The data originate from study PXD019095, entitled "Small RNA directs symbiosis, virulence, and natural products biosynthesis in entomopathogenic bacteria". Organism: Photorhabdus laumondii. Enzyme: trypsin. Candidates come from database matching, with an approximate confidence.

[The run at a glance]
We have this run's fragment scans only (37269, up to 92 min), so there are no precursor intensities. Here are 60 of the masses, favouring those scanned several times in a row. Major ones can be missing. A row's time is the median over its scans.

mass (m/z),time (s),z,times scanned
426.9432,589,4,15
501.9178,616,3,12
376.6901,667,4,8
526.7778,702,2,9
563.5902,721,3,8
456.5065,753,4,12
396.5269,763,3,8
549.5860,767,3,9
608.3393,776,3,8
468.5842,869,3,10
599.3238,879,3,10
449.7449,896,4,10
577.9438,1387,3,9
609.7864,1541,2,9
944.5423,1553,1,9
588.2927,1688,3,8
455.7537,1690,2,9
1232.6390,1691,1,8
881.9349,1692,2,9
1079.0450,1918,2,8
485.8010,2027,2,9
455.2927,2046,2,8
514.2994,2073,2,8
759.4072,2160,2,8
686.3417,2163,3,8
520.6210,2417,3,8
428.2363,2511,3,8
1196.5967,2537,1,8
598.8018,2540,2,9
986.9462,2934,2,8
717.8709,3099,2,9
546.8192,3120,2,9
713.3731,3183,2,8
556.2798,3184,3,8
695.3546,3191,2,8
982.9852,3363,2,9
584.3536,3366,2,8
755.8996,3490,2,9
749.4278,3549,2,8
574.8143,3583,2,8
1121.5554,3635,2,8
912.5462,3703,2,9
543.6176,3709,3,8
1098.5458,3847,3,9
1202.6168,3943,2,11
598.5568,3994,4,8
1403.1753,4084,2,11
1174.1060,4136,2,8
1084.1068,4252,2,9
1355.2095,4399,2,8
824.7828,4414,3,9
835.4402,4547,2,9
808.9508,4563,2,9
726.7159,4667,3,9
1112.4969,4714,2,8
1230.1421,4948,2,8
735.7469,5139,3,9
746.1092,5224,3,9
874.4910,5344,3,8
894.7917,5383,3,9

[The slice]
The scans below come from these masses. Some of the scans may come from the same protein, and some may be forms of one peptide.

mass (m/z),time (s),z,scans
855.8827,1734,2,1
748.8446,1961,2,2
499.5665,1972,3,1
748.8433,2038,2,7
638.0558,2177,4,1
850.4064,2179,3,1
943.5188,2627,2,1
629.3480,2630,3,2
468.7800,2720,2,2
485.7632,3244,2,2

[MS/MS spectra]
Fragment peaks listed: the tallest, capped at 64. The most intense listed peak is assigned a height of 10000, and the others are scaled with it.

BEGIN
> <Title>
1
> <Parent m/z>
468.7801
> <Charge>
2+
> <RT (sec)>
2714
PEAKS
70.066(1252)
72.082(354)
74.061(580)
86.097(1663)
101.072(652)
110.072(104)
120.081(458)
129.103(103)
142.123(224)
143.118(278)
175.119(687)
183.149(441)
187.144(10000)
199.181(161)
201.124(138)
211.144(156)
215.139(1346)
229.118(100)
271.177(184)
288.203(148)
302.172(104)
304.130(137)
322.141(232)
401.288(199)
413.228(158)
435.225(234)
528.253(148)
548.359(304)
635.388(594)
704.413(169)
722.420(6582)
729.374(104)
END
Leading candidate: TISSFLIR - 99%
Fragment assignments: 74.06 [a1] | 86.10 [Imm-L/I] | 120.08 [Imm-F] | 175.12 [y1] | 187.14 [a2] | 201.12 [internal IS] | 215.14 [b2] | 271.18 [y2-NH3] | 288.20 [y2] | 302.17 [b3] | 304.13 [internal SSF-H2O] | 322.14 [internal SSF] | 401.29 [y3] | 435.23 [internal ISSF] | 548.36 [y4] | 635.39 [y5] | 704.41 [y6-H2O] | 722.42 [y6]

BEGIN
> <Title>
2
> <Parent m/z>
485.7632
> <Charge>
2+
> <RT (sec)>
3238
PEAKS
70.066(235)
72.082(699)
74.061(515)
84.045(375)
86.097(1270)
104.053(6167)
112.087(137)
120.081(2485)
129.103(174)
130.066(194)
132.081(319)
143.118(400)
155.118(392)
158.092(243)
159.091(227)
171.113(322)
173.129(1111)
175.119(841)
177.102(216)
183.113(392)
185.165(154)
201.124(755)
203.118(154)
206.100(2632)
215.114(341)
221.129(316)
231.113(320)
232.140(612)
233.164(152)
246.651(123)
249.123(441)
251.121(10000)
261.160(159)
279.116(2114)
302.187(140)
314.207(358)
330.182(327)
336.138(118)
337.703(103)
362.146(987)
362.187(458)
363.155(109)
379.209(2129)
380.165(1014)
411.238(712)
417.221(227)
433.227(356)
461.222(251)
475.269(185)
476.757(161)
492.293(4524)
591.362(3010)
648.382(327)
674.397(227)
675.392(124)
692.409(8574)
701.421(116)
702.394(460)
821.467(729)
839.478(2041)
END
Leading candidate: MFTVIFGR - 99%
Fragment assignments: 72.08 [Imm-V] | 74.06 [Imm-T] | 86.10 [Imm-L/I] | 104.05 [Imm-M] | 112.09 [Imm-R-NH3] | 120.08 [Imm-F] | 158.09 [y1-NH3] | 173.13 [internal TV-CO] | 175.12 [y1] | 183.11 [internal TV-H2O] | 201.12 [internal TV] | 215.11 [y2-NH3] | 221.13 [internal FT-CO] | 231.11 [internal FT-H2O] | 232.14 [y2] | 233.16 [internal IF-CO] | 246.65 [y4^2+] | 249.12 [internal FT] | 251.12 [a2] | 261.16 [internal IF] | 279.12 [b2] | 314.21 [internal TVI] | 337.70 [y6-H2O^2+] | 379.21 [y3] | 380.17 [b3] | 411.24 [y7-H2O^2+] | 461.22 [b4-H2O] | 475.27 [y4-NH3] | 476.76 [precursor-H2O^2+] | 492.29 [y4] | 591.36 [y5] | 674.40 [y6-H2O] | 675.39 [y6-H2O isotope] | 692.41 [y6] | 821.47 [y7-H2O] | 839.48 [y7]

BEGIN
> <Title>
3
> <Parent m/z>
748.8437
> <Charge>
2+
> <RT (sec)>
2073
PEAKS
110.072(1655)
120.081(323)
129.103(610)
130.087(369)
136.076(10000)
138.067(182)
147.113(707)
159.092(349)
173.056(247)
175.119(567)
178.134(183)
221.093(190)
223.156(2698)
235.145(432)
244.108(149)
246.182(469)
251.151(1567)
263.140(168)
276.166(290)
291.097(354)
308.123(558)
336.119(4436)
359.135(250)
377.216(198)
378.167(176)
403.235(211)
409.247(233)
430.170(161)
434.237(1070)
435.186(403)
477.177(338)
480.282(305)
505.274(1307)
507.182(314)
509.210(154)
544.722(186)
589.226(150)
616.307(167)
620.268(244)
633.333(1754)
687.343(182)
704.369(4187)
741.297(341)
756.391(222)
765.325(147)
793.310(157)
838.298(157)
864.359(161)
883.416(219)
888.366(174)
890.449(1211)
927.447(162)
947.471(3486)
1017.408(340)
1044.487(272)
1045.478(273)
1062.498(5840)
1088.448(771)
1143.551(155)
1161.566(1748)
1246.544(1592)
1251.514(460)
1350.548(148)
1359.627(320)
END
Leading candidate: HIGGC[+57.0215]TDFEAYVK - 95%
Fragment assignments: 110.07 [Imm-H] | 120.08 [Imm-F] | 129.10 [y1-H2O] | 130.09 [y1-NH3] | 136.08 [Imm-Y] | 147.11 [y1] | 223.16 [a2] | 235.15 [internal YV-CO] | 246.18 [y2] | 251.15 [b2] | 263.14 [internal YV] | 409.25 [y3] | 480.28 [y4] | 509.21 [b9^2+] | 544.72 [b10^2+] | 741.30 [b7] | 756.39 [y6] | 888.37 [b8] | 1017.41 [b9] | 1088.45 [b10] | 1246.54 [y11] | 1251.51 [b11] | 1359.63 [y12]
Another precursor seems to contribute: DGYVDGWAQAGTTR, 2+, precursor 748.84. Ions: 173.06 [b2] | 175.12 [y1] | 276.17 [y2] | 336.12 [b3] | 377.22 [y3] | 434.24 [y4] | 435.19 [b4] | 505.27 [y5] | 633.33 [y6] | 704.37 [y7] | 793.31 [b7] | 864.36 [b8] | 890.45 [y8] | 947.47 [y9] | 1062.50 [y10] | 1161.57 [y11]

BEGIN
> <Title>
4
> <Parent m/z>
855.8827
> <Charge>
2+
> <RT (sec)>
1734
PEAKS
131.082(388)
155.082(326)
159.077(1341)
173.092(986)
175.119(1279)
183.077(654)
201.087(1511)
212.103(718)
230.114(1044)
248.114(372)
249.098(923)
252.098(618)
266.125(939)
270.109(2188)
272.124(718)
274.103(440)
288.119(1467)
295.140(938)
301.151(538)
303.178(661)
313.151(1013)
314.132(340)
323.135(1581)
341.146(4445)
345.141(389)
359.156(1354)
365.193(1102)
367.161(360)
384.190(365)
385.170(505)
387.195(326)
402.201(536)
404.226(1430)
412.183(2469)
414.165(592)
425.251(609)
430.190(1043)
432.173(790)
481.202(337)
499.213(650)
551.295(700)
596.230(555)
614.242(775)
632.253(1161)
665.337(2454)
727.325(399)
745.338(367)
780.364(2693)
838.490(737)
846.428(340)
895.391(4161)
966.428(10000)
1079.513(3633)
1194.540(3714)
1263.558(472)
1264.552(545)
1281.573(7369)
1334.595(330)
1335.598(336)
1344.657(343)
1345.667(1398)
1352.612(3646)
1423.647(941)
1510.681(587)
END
Leading candidate: EASAASDIADDNFTQR - 99%
Fragment assignments: 131.08 [internal AS-CO] | 159.08 [internal AS] | 173.09 [a2] | 175.12 [y1] | 183.08 [b2-H2O] | 201.09 [b2] | 212.10 [internal TQ-H2O] | 230.11 [internal TQ] | 270.11 [b3-H2O] | 274.10 [internal ASD] | 288.12 [b3] | 301.15 [internal ASAA] | 303.18 [y2] | 341.15 [b4-H2O] | 345.14 [internal AASD] | 359.16 [b4] | 387.20 [internal ASDI] | 402.20 [a5] | 404.23 [y3] | 412.18 [b5-H2O] | 430.19 [b5] | 499.21 [b6-H2O] | 551.30 [y4] | 614.24 [b7-H2O] | 632.25 [b7] | 665.34 [y5] | 727.33 [b8-H2O] | 745.34 [b8] | 780.36 [y6] | 895.39 [y7] | 966.43 [y8] | 1079.51 [y9] | 1194.54 [y10] | 1263.56 [y11-H2O] | 1264.55 [y11-NH3] | 1281.57 [y11] | 1334.60 [y12-H2O] | 1335.60 [y12-H2O isotope] | 1352.61 [y12] | 1423.65 [y13] | 1510.68 [y14]

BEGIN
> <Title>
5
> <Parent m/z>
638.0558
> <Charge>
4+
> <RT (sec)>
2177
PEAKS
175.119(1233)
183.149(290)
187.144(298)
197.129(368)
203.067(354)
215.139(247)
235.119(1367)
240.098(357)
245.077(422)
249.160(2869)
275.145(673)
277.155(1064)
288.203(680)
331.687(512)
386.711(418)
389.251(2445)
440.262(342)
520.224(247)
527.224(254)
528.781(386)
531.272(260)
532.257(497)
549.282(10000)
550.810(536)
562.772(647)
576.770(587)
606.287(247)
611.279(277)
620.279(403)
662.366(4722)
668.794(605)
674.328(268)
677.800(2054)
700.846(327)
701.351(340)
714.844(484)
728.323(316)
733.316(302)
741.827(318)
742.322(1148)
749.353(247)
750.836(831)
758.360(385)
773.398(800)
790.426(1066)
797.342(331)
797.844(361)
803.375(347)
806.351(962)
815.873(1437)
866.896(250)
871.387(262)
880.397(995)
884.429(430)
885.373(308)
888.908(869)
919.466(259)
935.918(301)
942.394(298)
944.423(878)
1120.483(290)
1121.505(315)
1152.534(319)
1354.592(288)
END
Leading candidate: YLPHYEKDDGPLSDEQIC[+57.0215]TIR - 99%
Fragment assignments: 175.12 [y1] | 187.14 [internal TI-CO] | 197.13 [internal TI-H2O] | 203.07 [internal SD] | 215.14 [internal TI] | 235.12 [internal PH] | 245.08 [internal DE] | 249.16 [a2] | 275.15 [y4^2+] | 277.16 [b2] | 288.20 [y2] | 331.69 [y5^2+] | 386.71 [y6-H2O^2+] | 389.25 [y3] | 527.22 [internal PHYE] | 531.27 [y4-H2O] | 532.26 [y4-NH3] | 549.28 [y4] | 662.37 [y5] | 674.33 [b5] | 714.84 [b12^2+] | 749.35 [b13-H2O^2+] | 758.36 [b13^2+] | 773.40 [y6-NH3] | 790.43 [y6] | 803.38 [b6] | 815.87 [b14^2+] | 871.39 [b15-H2O^2+] | 880.40 [b15^2+] | 919.47 [y7] | 935.92 [b16-NH3^2+] | 944.42 [b16^2+]

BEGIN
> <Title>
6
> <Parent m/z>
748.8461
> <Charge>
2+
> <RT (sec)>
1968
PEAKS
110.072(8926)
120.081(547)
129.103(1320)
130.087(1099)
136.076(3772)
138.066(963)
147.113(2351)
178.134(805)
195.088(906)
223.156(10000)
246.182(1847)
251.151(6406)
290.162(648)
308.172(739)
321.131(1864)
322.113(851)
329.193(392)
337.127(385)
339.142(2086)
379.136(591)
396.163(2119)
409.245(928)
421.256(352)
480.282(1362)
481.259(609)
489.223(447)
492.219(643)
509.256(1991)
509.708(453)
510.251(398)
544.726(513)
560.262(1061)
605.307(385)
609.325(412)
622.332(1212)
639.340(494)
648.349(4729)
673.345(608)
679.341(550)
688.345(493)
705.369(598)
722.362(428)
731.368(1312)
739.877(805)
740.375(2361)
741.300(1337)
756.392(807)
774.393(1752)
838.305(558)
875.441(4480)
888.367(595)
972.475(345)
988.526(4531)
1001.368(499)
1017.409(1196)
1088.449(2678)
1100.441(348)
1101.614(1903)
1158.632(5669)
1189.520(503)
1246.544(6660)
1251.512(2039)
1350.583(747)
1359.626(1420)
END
Same precursor as scan 3, but 2 min earlier. Recurring here: that scan's b11, y1, y2, y3, y4, y6, y11 and y12.
Leading candidate: HIGGC[+57.0215]TDFEAYVK - 99%
Fragment assignments: 110.07 [Imm-H] | 120.08 [Imm-F] | 129.10 [y1-H2O] | 130.09 [y1-NH3] | 136.08 [Imm-Y] | 147.11 [y1] | 223.16 [a2] | 246.18 [y2] | 251.15 [b2] | 290.16 [b3-H2O] | 308.17 [b3] | 409.25 [y3] | 480.28 [y4] | 544.73 [b10^2+] | 609.33 [y5] | 741.30 [b7] | 756.39 [y6] | 888.37 [b8] | 972.48 [y8] | 1017.41 [b9] | 1088.45 [b10] | 1189.52 [y10] | 1246.54 [y11] | 1251.51 [b11] | 1350.58 [b12] | 1359.63 [y12]

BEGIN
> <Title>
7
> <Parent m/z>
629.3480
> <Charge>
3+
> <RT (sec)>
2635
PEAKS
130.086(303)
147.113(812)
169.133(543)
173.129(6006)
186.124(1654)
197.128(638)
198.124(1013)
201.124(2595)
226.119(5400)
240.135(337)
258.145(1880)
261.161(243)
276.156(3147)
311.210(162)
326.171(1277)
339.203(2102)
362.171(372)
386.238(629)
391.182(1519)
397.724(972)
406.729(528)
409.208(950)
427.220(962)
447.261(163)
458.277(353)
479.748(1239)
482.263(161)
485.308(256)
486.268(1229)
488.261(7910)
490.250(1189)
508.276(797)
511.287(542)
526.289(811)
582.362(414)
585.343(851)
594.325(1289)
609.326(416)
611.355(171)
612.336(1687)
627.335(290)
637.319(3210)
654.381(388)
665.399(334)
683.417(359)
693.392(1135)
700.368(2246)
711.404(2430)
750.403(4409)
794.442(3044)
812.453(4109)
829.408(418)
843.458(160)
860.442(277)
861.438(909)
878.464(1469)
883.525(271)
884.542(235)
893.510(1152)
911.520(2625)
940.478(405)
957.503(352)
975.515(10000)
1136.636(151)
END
Leading candidate: TVGKPVETVPQIFVDEK - 99%
Fragment assignments: 130.09 [y1-NH3] | 147.11 [y1] | 169.13 [internal PV-CO] | 173.13 [a2] | 186.12 [internal GK] | 197.13 [internal PV] | 198.12 [internal PQ-CO] | 201.12 [b2] | 226.12 [internal PQ] | 240.14 [b3-H2O] | 258.15 [b3] | 261.16 [internal IF] | 276.16 [y2] | 326.17 [internal PVE] | 339.20 [internal PQI] | 362.17 [internal FVD] | 386.24 [b4] | 391.18 [y3] | 397.72 [b8-H2O^2+] | 406.73 [b8^2+] | 427.22 [internal PVET] | 447.26 [b9-H2O^2+] | 479.75 [y8-NH3^2+] | 486.27 [internal PQIF] | 488.26 [y8^2+] | 490.25 [y4] | 526.29 [internal PVETV] | 582.36 [b6] | 585.34 [internal PQIFV] | 637.32 [y5] | 683.42 [a7] | 693.39 [b7-H2O] | 700.37 [internal PQIFVD] | 711.40 [b7] | 750.40 [y6] | 794.44 [b8-H2O] | 812.45 [b8] | 843.46 [y15^2+] | 861.44 [y7-NH3] | 878.46 [y7] | 883.53 [a9] | 884.54 [a9 isotope] | 893.51 [b9-H2O] | 911.52 [b9] | 957.50 [y8-H2O] | 975.52 [y8] | 1136.64 [b11]

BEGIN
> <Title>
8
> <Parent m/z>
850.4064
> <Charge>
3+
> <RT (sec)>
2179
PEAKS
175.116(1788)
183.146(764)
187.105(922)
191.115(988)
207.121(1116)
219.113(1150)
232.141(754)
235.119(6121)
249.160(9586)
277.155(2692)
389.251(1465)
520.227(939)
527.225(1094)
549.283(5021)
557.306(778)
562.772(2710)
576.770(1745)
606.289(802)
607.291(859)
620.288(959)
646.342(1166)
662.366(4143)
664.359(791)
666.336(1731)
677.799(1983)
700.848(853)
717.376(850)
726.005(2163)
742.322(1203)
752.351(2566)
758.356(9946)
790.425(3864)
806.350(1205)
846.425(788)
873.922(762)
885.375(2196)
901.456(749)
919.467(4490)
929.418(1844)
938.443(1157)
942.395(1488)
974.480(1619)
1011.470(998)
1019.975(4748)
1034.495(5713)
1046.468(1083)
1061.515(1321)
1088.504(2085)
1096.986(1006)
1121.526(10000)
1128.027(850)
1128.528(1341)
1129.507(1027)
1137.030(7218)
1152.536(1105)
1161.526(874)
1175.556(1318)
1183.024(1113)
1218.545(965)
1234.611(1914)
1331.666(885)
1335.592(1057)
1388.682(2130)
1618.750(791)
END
Same neutral mass as scan 5, in a different charge state and at about the same time. Shared peaks include scan 5's b2, b13^2+, y3, y4, y5, y6 and y7.
Leading candidate: YLPHYEKDDGPLSDEQIC[+57.0215]TIR - 99%
Fragment assignments: 207.12 [internal PH-CO] | 235.12 [internal PH] | 249.16 [a2] | 277.16 [b2] | 389.25 [y3] | 527.23 [internal PHYE] | 549.28 [y4] | 662.37 [y5] | 666.34 [y11^2+] | 726.01 [y18^3+] | 758.36 [b13^2+] | 790.43 [y6] | 873.92 [y15^2+] | 901.46 [y7-H2O] | 919.47 [y7] | 938.44 [y16^2+] | 1011.47 [y17-NH3^2+] | 1019.98 [y17^2+] | 1034.50 [y8] | 1088.50 [y18^2+] | 1121.53 [y9] | 1128.03 [y19-H2O^2+] | 1128.53 [y19-H2O^2+ isotope] | 1137.03 [y19^2+] | 1161.53 [b9] | 1218.55 [b10] | 1234.61 [y10] | 1331.67 [y11] | 1388.68 [y12] | 1618.75 [y14]

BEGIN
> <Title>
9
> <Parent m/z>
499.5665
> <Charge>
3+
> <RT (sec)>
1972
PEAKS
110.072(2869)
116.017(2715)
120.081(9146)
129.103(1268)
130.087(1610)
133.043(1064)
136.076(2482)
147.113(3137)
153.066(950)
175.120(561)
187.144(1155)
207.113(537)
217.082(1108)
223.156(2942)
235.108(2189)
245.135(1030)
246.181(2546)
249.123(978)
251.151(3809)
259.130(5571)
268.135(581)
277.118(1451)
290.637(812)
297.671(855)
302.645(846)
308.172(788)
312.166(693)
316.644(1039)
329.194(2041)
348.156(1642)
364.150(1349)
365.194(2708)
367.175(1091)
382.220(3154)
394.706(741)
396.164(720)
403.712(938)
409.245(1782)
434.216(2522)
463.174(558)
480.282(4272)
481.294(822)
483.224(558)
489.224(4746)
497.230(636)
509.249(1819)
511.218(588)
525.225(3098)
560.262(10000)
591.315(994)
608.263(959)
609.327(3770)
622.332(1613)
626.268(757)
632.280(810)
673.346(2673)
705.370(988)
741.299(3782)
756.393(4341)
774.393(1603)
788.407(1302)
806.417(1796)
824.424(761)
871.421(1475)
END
The same neutral mass as scan 6, at another charge and at about the same time. The peaks in common include that scan's b3, b7, y1, y2, y3, y4, y5 and y6.
Leading candidate: HIGGC[+57.0215]TDFEAYVK - 99%
Fragment assignments: 110.07 [Imm-H] | 120.08 [Imm-F] | 129.10 [y1-H2O] | 130.09 [y1-NH3] | 133.04 [Imm-C(cam)] | 136.08 [Imm-Y] | 147.11 [y1] | 207.11 [internal AY-CO] | 217.08 [internal TD] | 223.16 [a2] | 235.11 [internal AY] | 246.18 [y2] | 249.12 [internal FE-CO] | 251.15 [b2] | 277.12 [internal FE] | 308.17 [b3] | 348.16 [internal FEA] | 364.15 [internal TDF] | 365.19 [b4] | 409.25 [y3] | 480.28 [y4] | 481.29 [y4 isotope] | 497.23 [a5] | 511.22 [internal FEAY] | 525.23 [b5] | 591.32 [y5-H2O] | 608.26 [b6-H2O] | 609.33 [y5] | 626.27 [b6] | 741.30 [b7] | 756.39 [y6] | 871.42 [y7]
Another precursor seems to contribute: SNHGLLTTIAC[+57.0215]GPR, 3+, precursor 499.59. Ions: 175.12 [y1] | 329.19 [y3] | 396.16 [b4] | 489.22 [y4] | 509.25 [b5] | 560.26 [y5] | 622.33 [b6] | 673.35 [y6] | 774.39 [y7] | 824.42 [b8]

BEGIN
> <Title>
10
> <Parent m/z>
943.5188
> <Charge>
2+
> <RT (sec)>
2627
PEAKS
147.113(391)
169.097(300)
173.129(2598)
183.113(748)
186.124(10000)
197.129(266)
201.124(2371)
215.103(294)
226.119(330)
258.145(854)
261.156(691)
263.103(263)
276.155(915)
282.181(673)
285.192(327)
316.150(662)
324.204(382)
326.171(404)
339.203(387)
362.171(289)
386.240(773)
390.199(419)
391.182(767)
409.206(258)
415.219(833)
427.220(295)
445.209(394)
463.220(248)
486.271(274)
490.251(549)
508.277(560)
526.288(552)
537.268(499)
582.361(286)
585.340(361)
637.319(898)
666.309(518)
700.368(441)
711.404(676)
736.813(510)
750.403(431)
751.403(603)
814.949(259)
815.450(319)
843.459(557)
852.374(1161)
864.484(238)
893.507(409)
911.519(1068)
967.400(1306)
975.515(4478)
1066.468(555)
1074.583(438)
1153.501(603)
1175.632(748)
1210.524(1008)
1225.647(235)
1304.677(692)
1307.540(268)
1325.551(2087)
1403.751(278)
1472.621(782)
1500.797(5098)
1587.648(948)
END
Same neutral mass as scan 7, at another charge and at about the same time. The peaks in common include that scan's y1, y2, y3, y4, y5, y6, y8 and y15^2+.
Leading candidate: TVGKPVETVPQIFVDEK - 99%
Fragment assignments: 147.11 [y1] | 173.13 [a2] | 183.11 [b2-H2O] | 186.12 [internal GK] | 197.13 [internal PV] | 201.12 [b2] | 215.10 [internal VD] | 226.12 [internal PQ] | 258.15 [b3] | 261.16 [internal IF] | 276.16 [y2] | 285.19 [internal VGK] | 326.17 [internal PVE] | 339.20 [internal PQI] | 362.17 [internal FVD] | 386.24 [b4] | 391.18 [y3] | 427.22 [internal PVET] | 486.27 [internal PQIF] | 490.25 [y4] | 526.29 [internal PVETV] | 582.36 [b6] | 585.34 [internal PQIFV] | 637.32 [y5] | 700.37 [internal PQIFVD] | 711.40 [b7] | 750.40 [y6] | 814.95 [y14^2+] | 815.45 [y14^2+ isotope] | 843.46 [y15^2+] | 893.51 [b9-H2O] | 911.52 [b9] | 975.52 [y8] | 1074.58 [y9] | 1175.63 [y10] | 1304.68 [y11] | 1403.75 [y12] | 1500.80 [y13]

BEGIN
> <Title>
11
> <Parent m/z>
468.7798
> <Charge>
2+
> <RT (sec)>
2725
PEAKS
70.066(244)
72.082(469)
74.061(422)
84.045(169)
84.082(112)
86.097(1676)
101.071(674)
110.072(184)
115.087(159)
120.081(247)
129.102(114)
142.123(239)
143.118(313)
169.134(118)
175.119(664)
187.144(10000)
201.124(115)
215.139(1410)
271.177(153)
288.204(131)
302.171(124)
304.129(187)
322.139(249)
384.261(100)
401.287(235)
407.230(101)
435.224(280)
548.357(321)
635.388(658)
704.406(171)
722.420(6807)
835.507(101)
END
The same precursor as scan 1 and at about the same time. Recurring here: that scan's b2, b3, y1, y2, y3, y4, y5 and y6.
Leading candidate: TISSFLIR - 99%
Fragment assignments: 74.06 [a1] | 86.10 [Imm-L/I] | 120.08 [Imm-F] | 175.12 [y1] | 187.14 [a2] | 201.12 [internal IS] | 215.14 [b2] | 271.18 [y2-NH3] | 288.20 [y2] | 302.17 [b3] | 304.13 [internal SSF-H2O] | 322.14 [internal SSF] | 384.26 [y3-NH3] | 401.29 [y3] | 435.22 [internal ISSF] | 548.36 [y4] | 635.39 [y5] | 704.41 [y6-H2O] | 722.42 [y6] | 835.51 [y7]

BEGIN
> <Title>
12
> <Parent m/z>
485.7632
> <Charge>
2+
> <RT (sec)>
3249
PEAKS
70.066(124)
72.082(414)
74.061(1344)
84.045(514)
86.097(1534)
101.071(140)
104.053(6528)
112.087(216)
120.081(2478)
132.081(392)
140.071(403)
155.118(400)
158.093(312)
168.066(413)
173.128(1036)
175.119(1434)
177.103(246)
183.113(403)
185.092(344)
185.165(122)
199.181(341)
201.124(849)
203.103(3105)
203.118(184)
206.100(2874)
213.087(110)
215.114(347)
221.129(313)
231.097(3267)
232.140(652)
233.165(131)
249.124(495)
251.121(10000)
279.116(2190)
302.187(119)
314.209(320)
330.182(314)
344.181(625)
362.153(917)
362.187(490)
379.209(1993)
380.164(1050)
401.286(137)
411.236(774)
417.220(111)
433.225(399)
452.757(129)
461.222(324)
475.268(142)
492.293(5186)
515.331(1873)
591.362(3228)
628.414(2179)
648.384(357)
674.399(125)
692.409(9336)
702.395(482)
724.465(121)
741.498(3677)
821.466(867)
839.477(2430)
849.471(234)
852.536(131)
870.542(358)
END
Same precursor as scan 2 and at about the same time. The peaks in common include that scan's b3, y1, y2, y3, y4, y5, y6 and y7.
Leading candidate: MFTVIFGR - 99%
Fragment assignments: 72.08 [Imm-V] | 74.06 [Imm-T] | 86.10 [Imm-L/I] | 104.05 [Imm-M] | 112.09 [Imm-R-NH3] | 120.08 [Imm-F] | 158.09 [y1-NH3] | 173.13 [internal TV-CO] | 175.12 [y1] | 183.11 [internal TV-H2O] | 201.12 [internal TV] | 215.11 [y2-NH3] | 221.13 [internal FT-CO] | 232.14 [y2] | 249.12 [internal FT] | 251.12 [a2] | 279.12 [b2] | 314.21 [internal TVI] | 362.15 [b3-H2O] | 362.19 [y3-NH3] | 379.21 [y3] | 380.16 [b3] | 411.24 [y7-H2O^2+] | 461.22 [b4-H2O] | 475.27 [y4-NH3] | 492.29 [y4] | 591.36 [y5] | 674.40 [y6-H2O] | 692.41 [y6] | 821.47 [y7-H2O] | 839.48 [y7]

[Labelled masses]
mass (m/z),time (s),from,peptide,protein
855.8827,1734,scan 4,EASAASDIADDNFTQR,Uncharacterized protein (A0A6L9JHN0)
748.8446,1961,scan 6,HIGGC[+57.0215]TDFEAYVK,GrxA family glutaredoxin (A0A6L9JES7)
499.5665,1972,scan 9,HIGGC[+57.0215]TDFEAYVK,GrxA family glutaredoxin (A0A6L9JES7)
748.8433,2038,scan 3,HIGGC[+57.0215]TDFEAYVK,GrxA family glutaredoxin (A0A6L9JES7)
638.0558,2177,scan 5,YLPHYEKDDGPLSDEQIC[+57.0215]TIR,Uncharacterized protein (A0A6L9JHN0)
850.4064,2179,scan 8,YLPHYEKDDGPLSDEQIC[+57.0215]TIR,Uncharacterized protein (A0A6L9JHN0)
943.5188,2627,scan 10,TVGKPVETVPQIFVDEK,GrxA family glutaredoxin (A0A6L9JES7)
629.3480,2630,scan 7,TVGKPVETVPQIFVDEK,GrxA family glutaredoxin (A0A6L9JES7)
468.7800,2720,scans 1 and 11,TISSFLIR,Uncharacterized protein (A0A6L9JHN0)
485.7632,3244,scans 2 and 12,MFTVIFGR,GrxA family glutaredoxin (A0A6L9JES7)

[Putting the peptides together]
- Scans 1, 4, 5, 8 and 11: 3 peptides of Uncharacterized protein (GPY51_08395, A0A6L9JHN0). These scans cover residues 8-15 and 56-92 of its 94 residues.
- Scans 2, 3, 6, 7, 9, 10 and 12: 3 peptides of GrxA family glutaredoxin (GPY51_00495, A0A6L9JES7). These scans cover residues 1-8 and 51-80 of its 86 residues.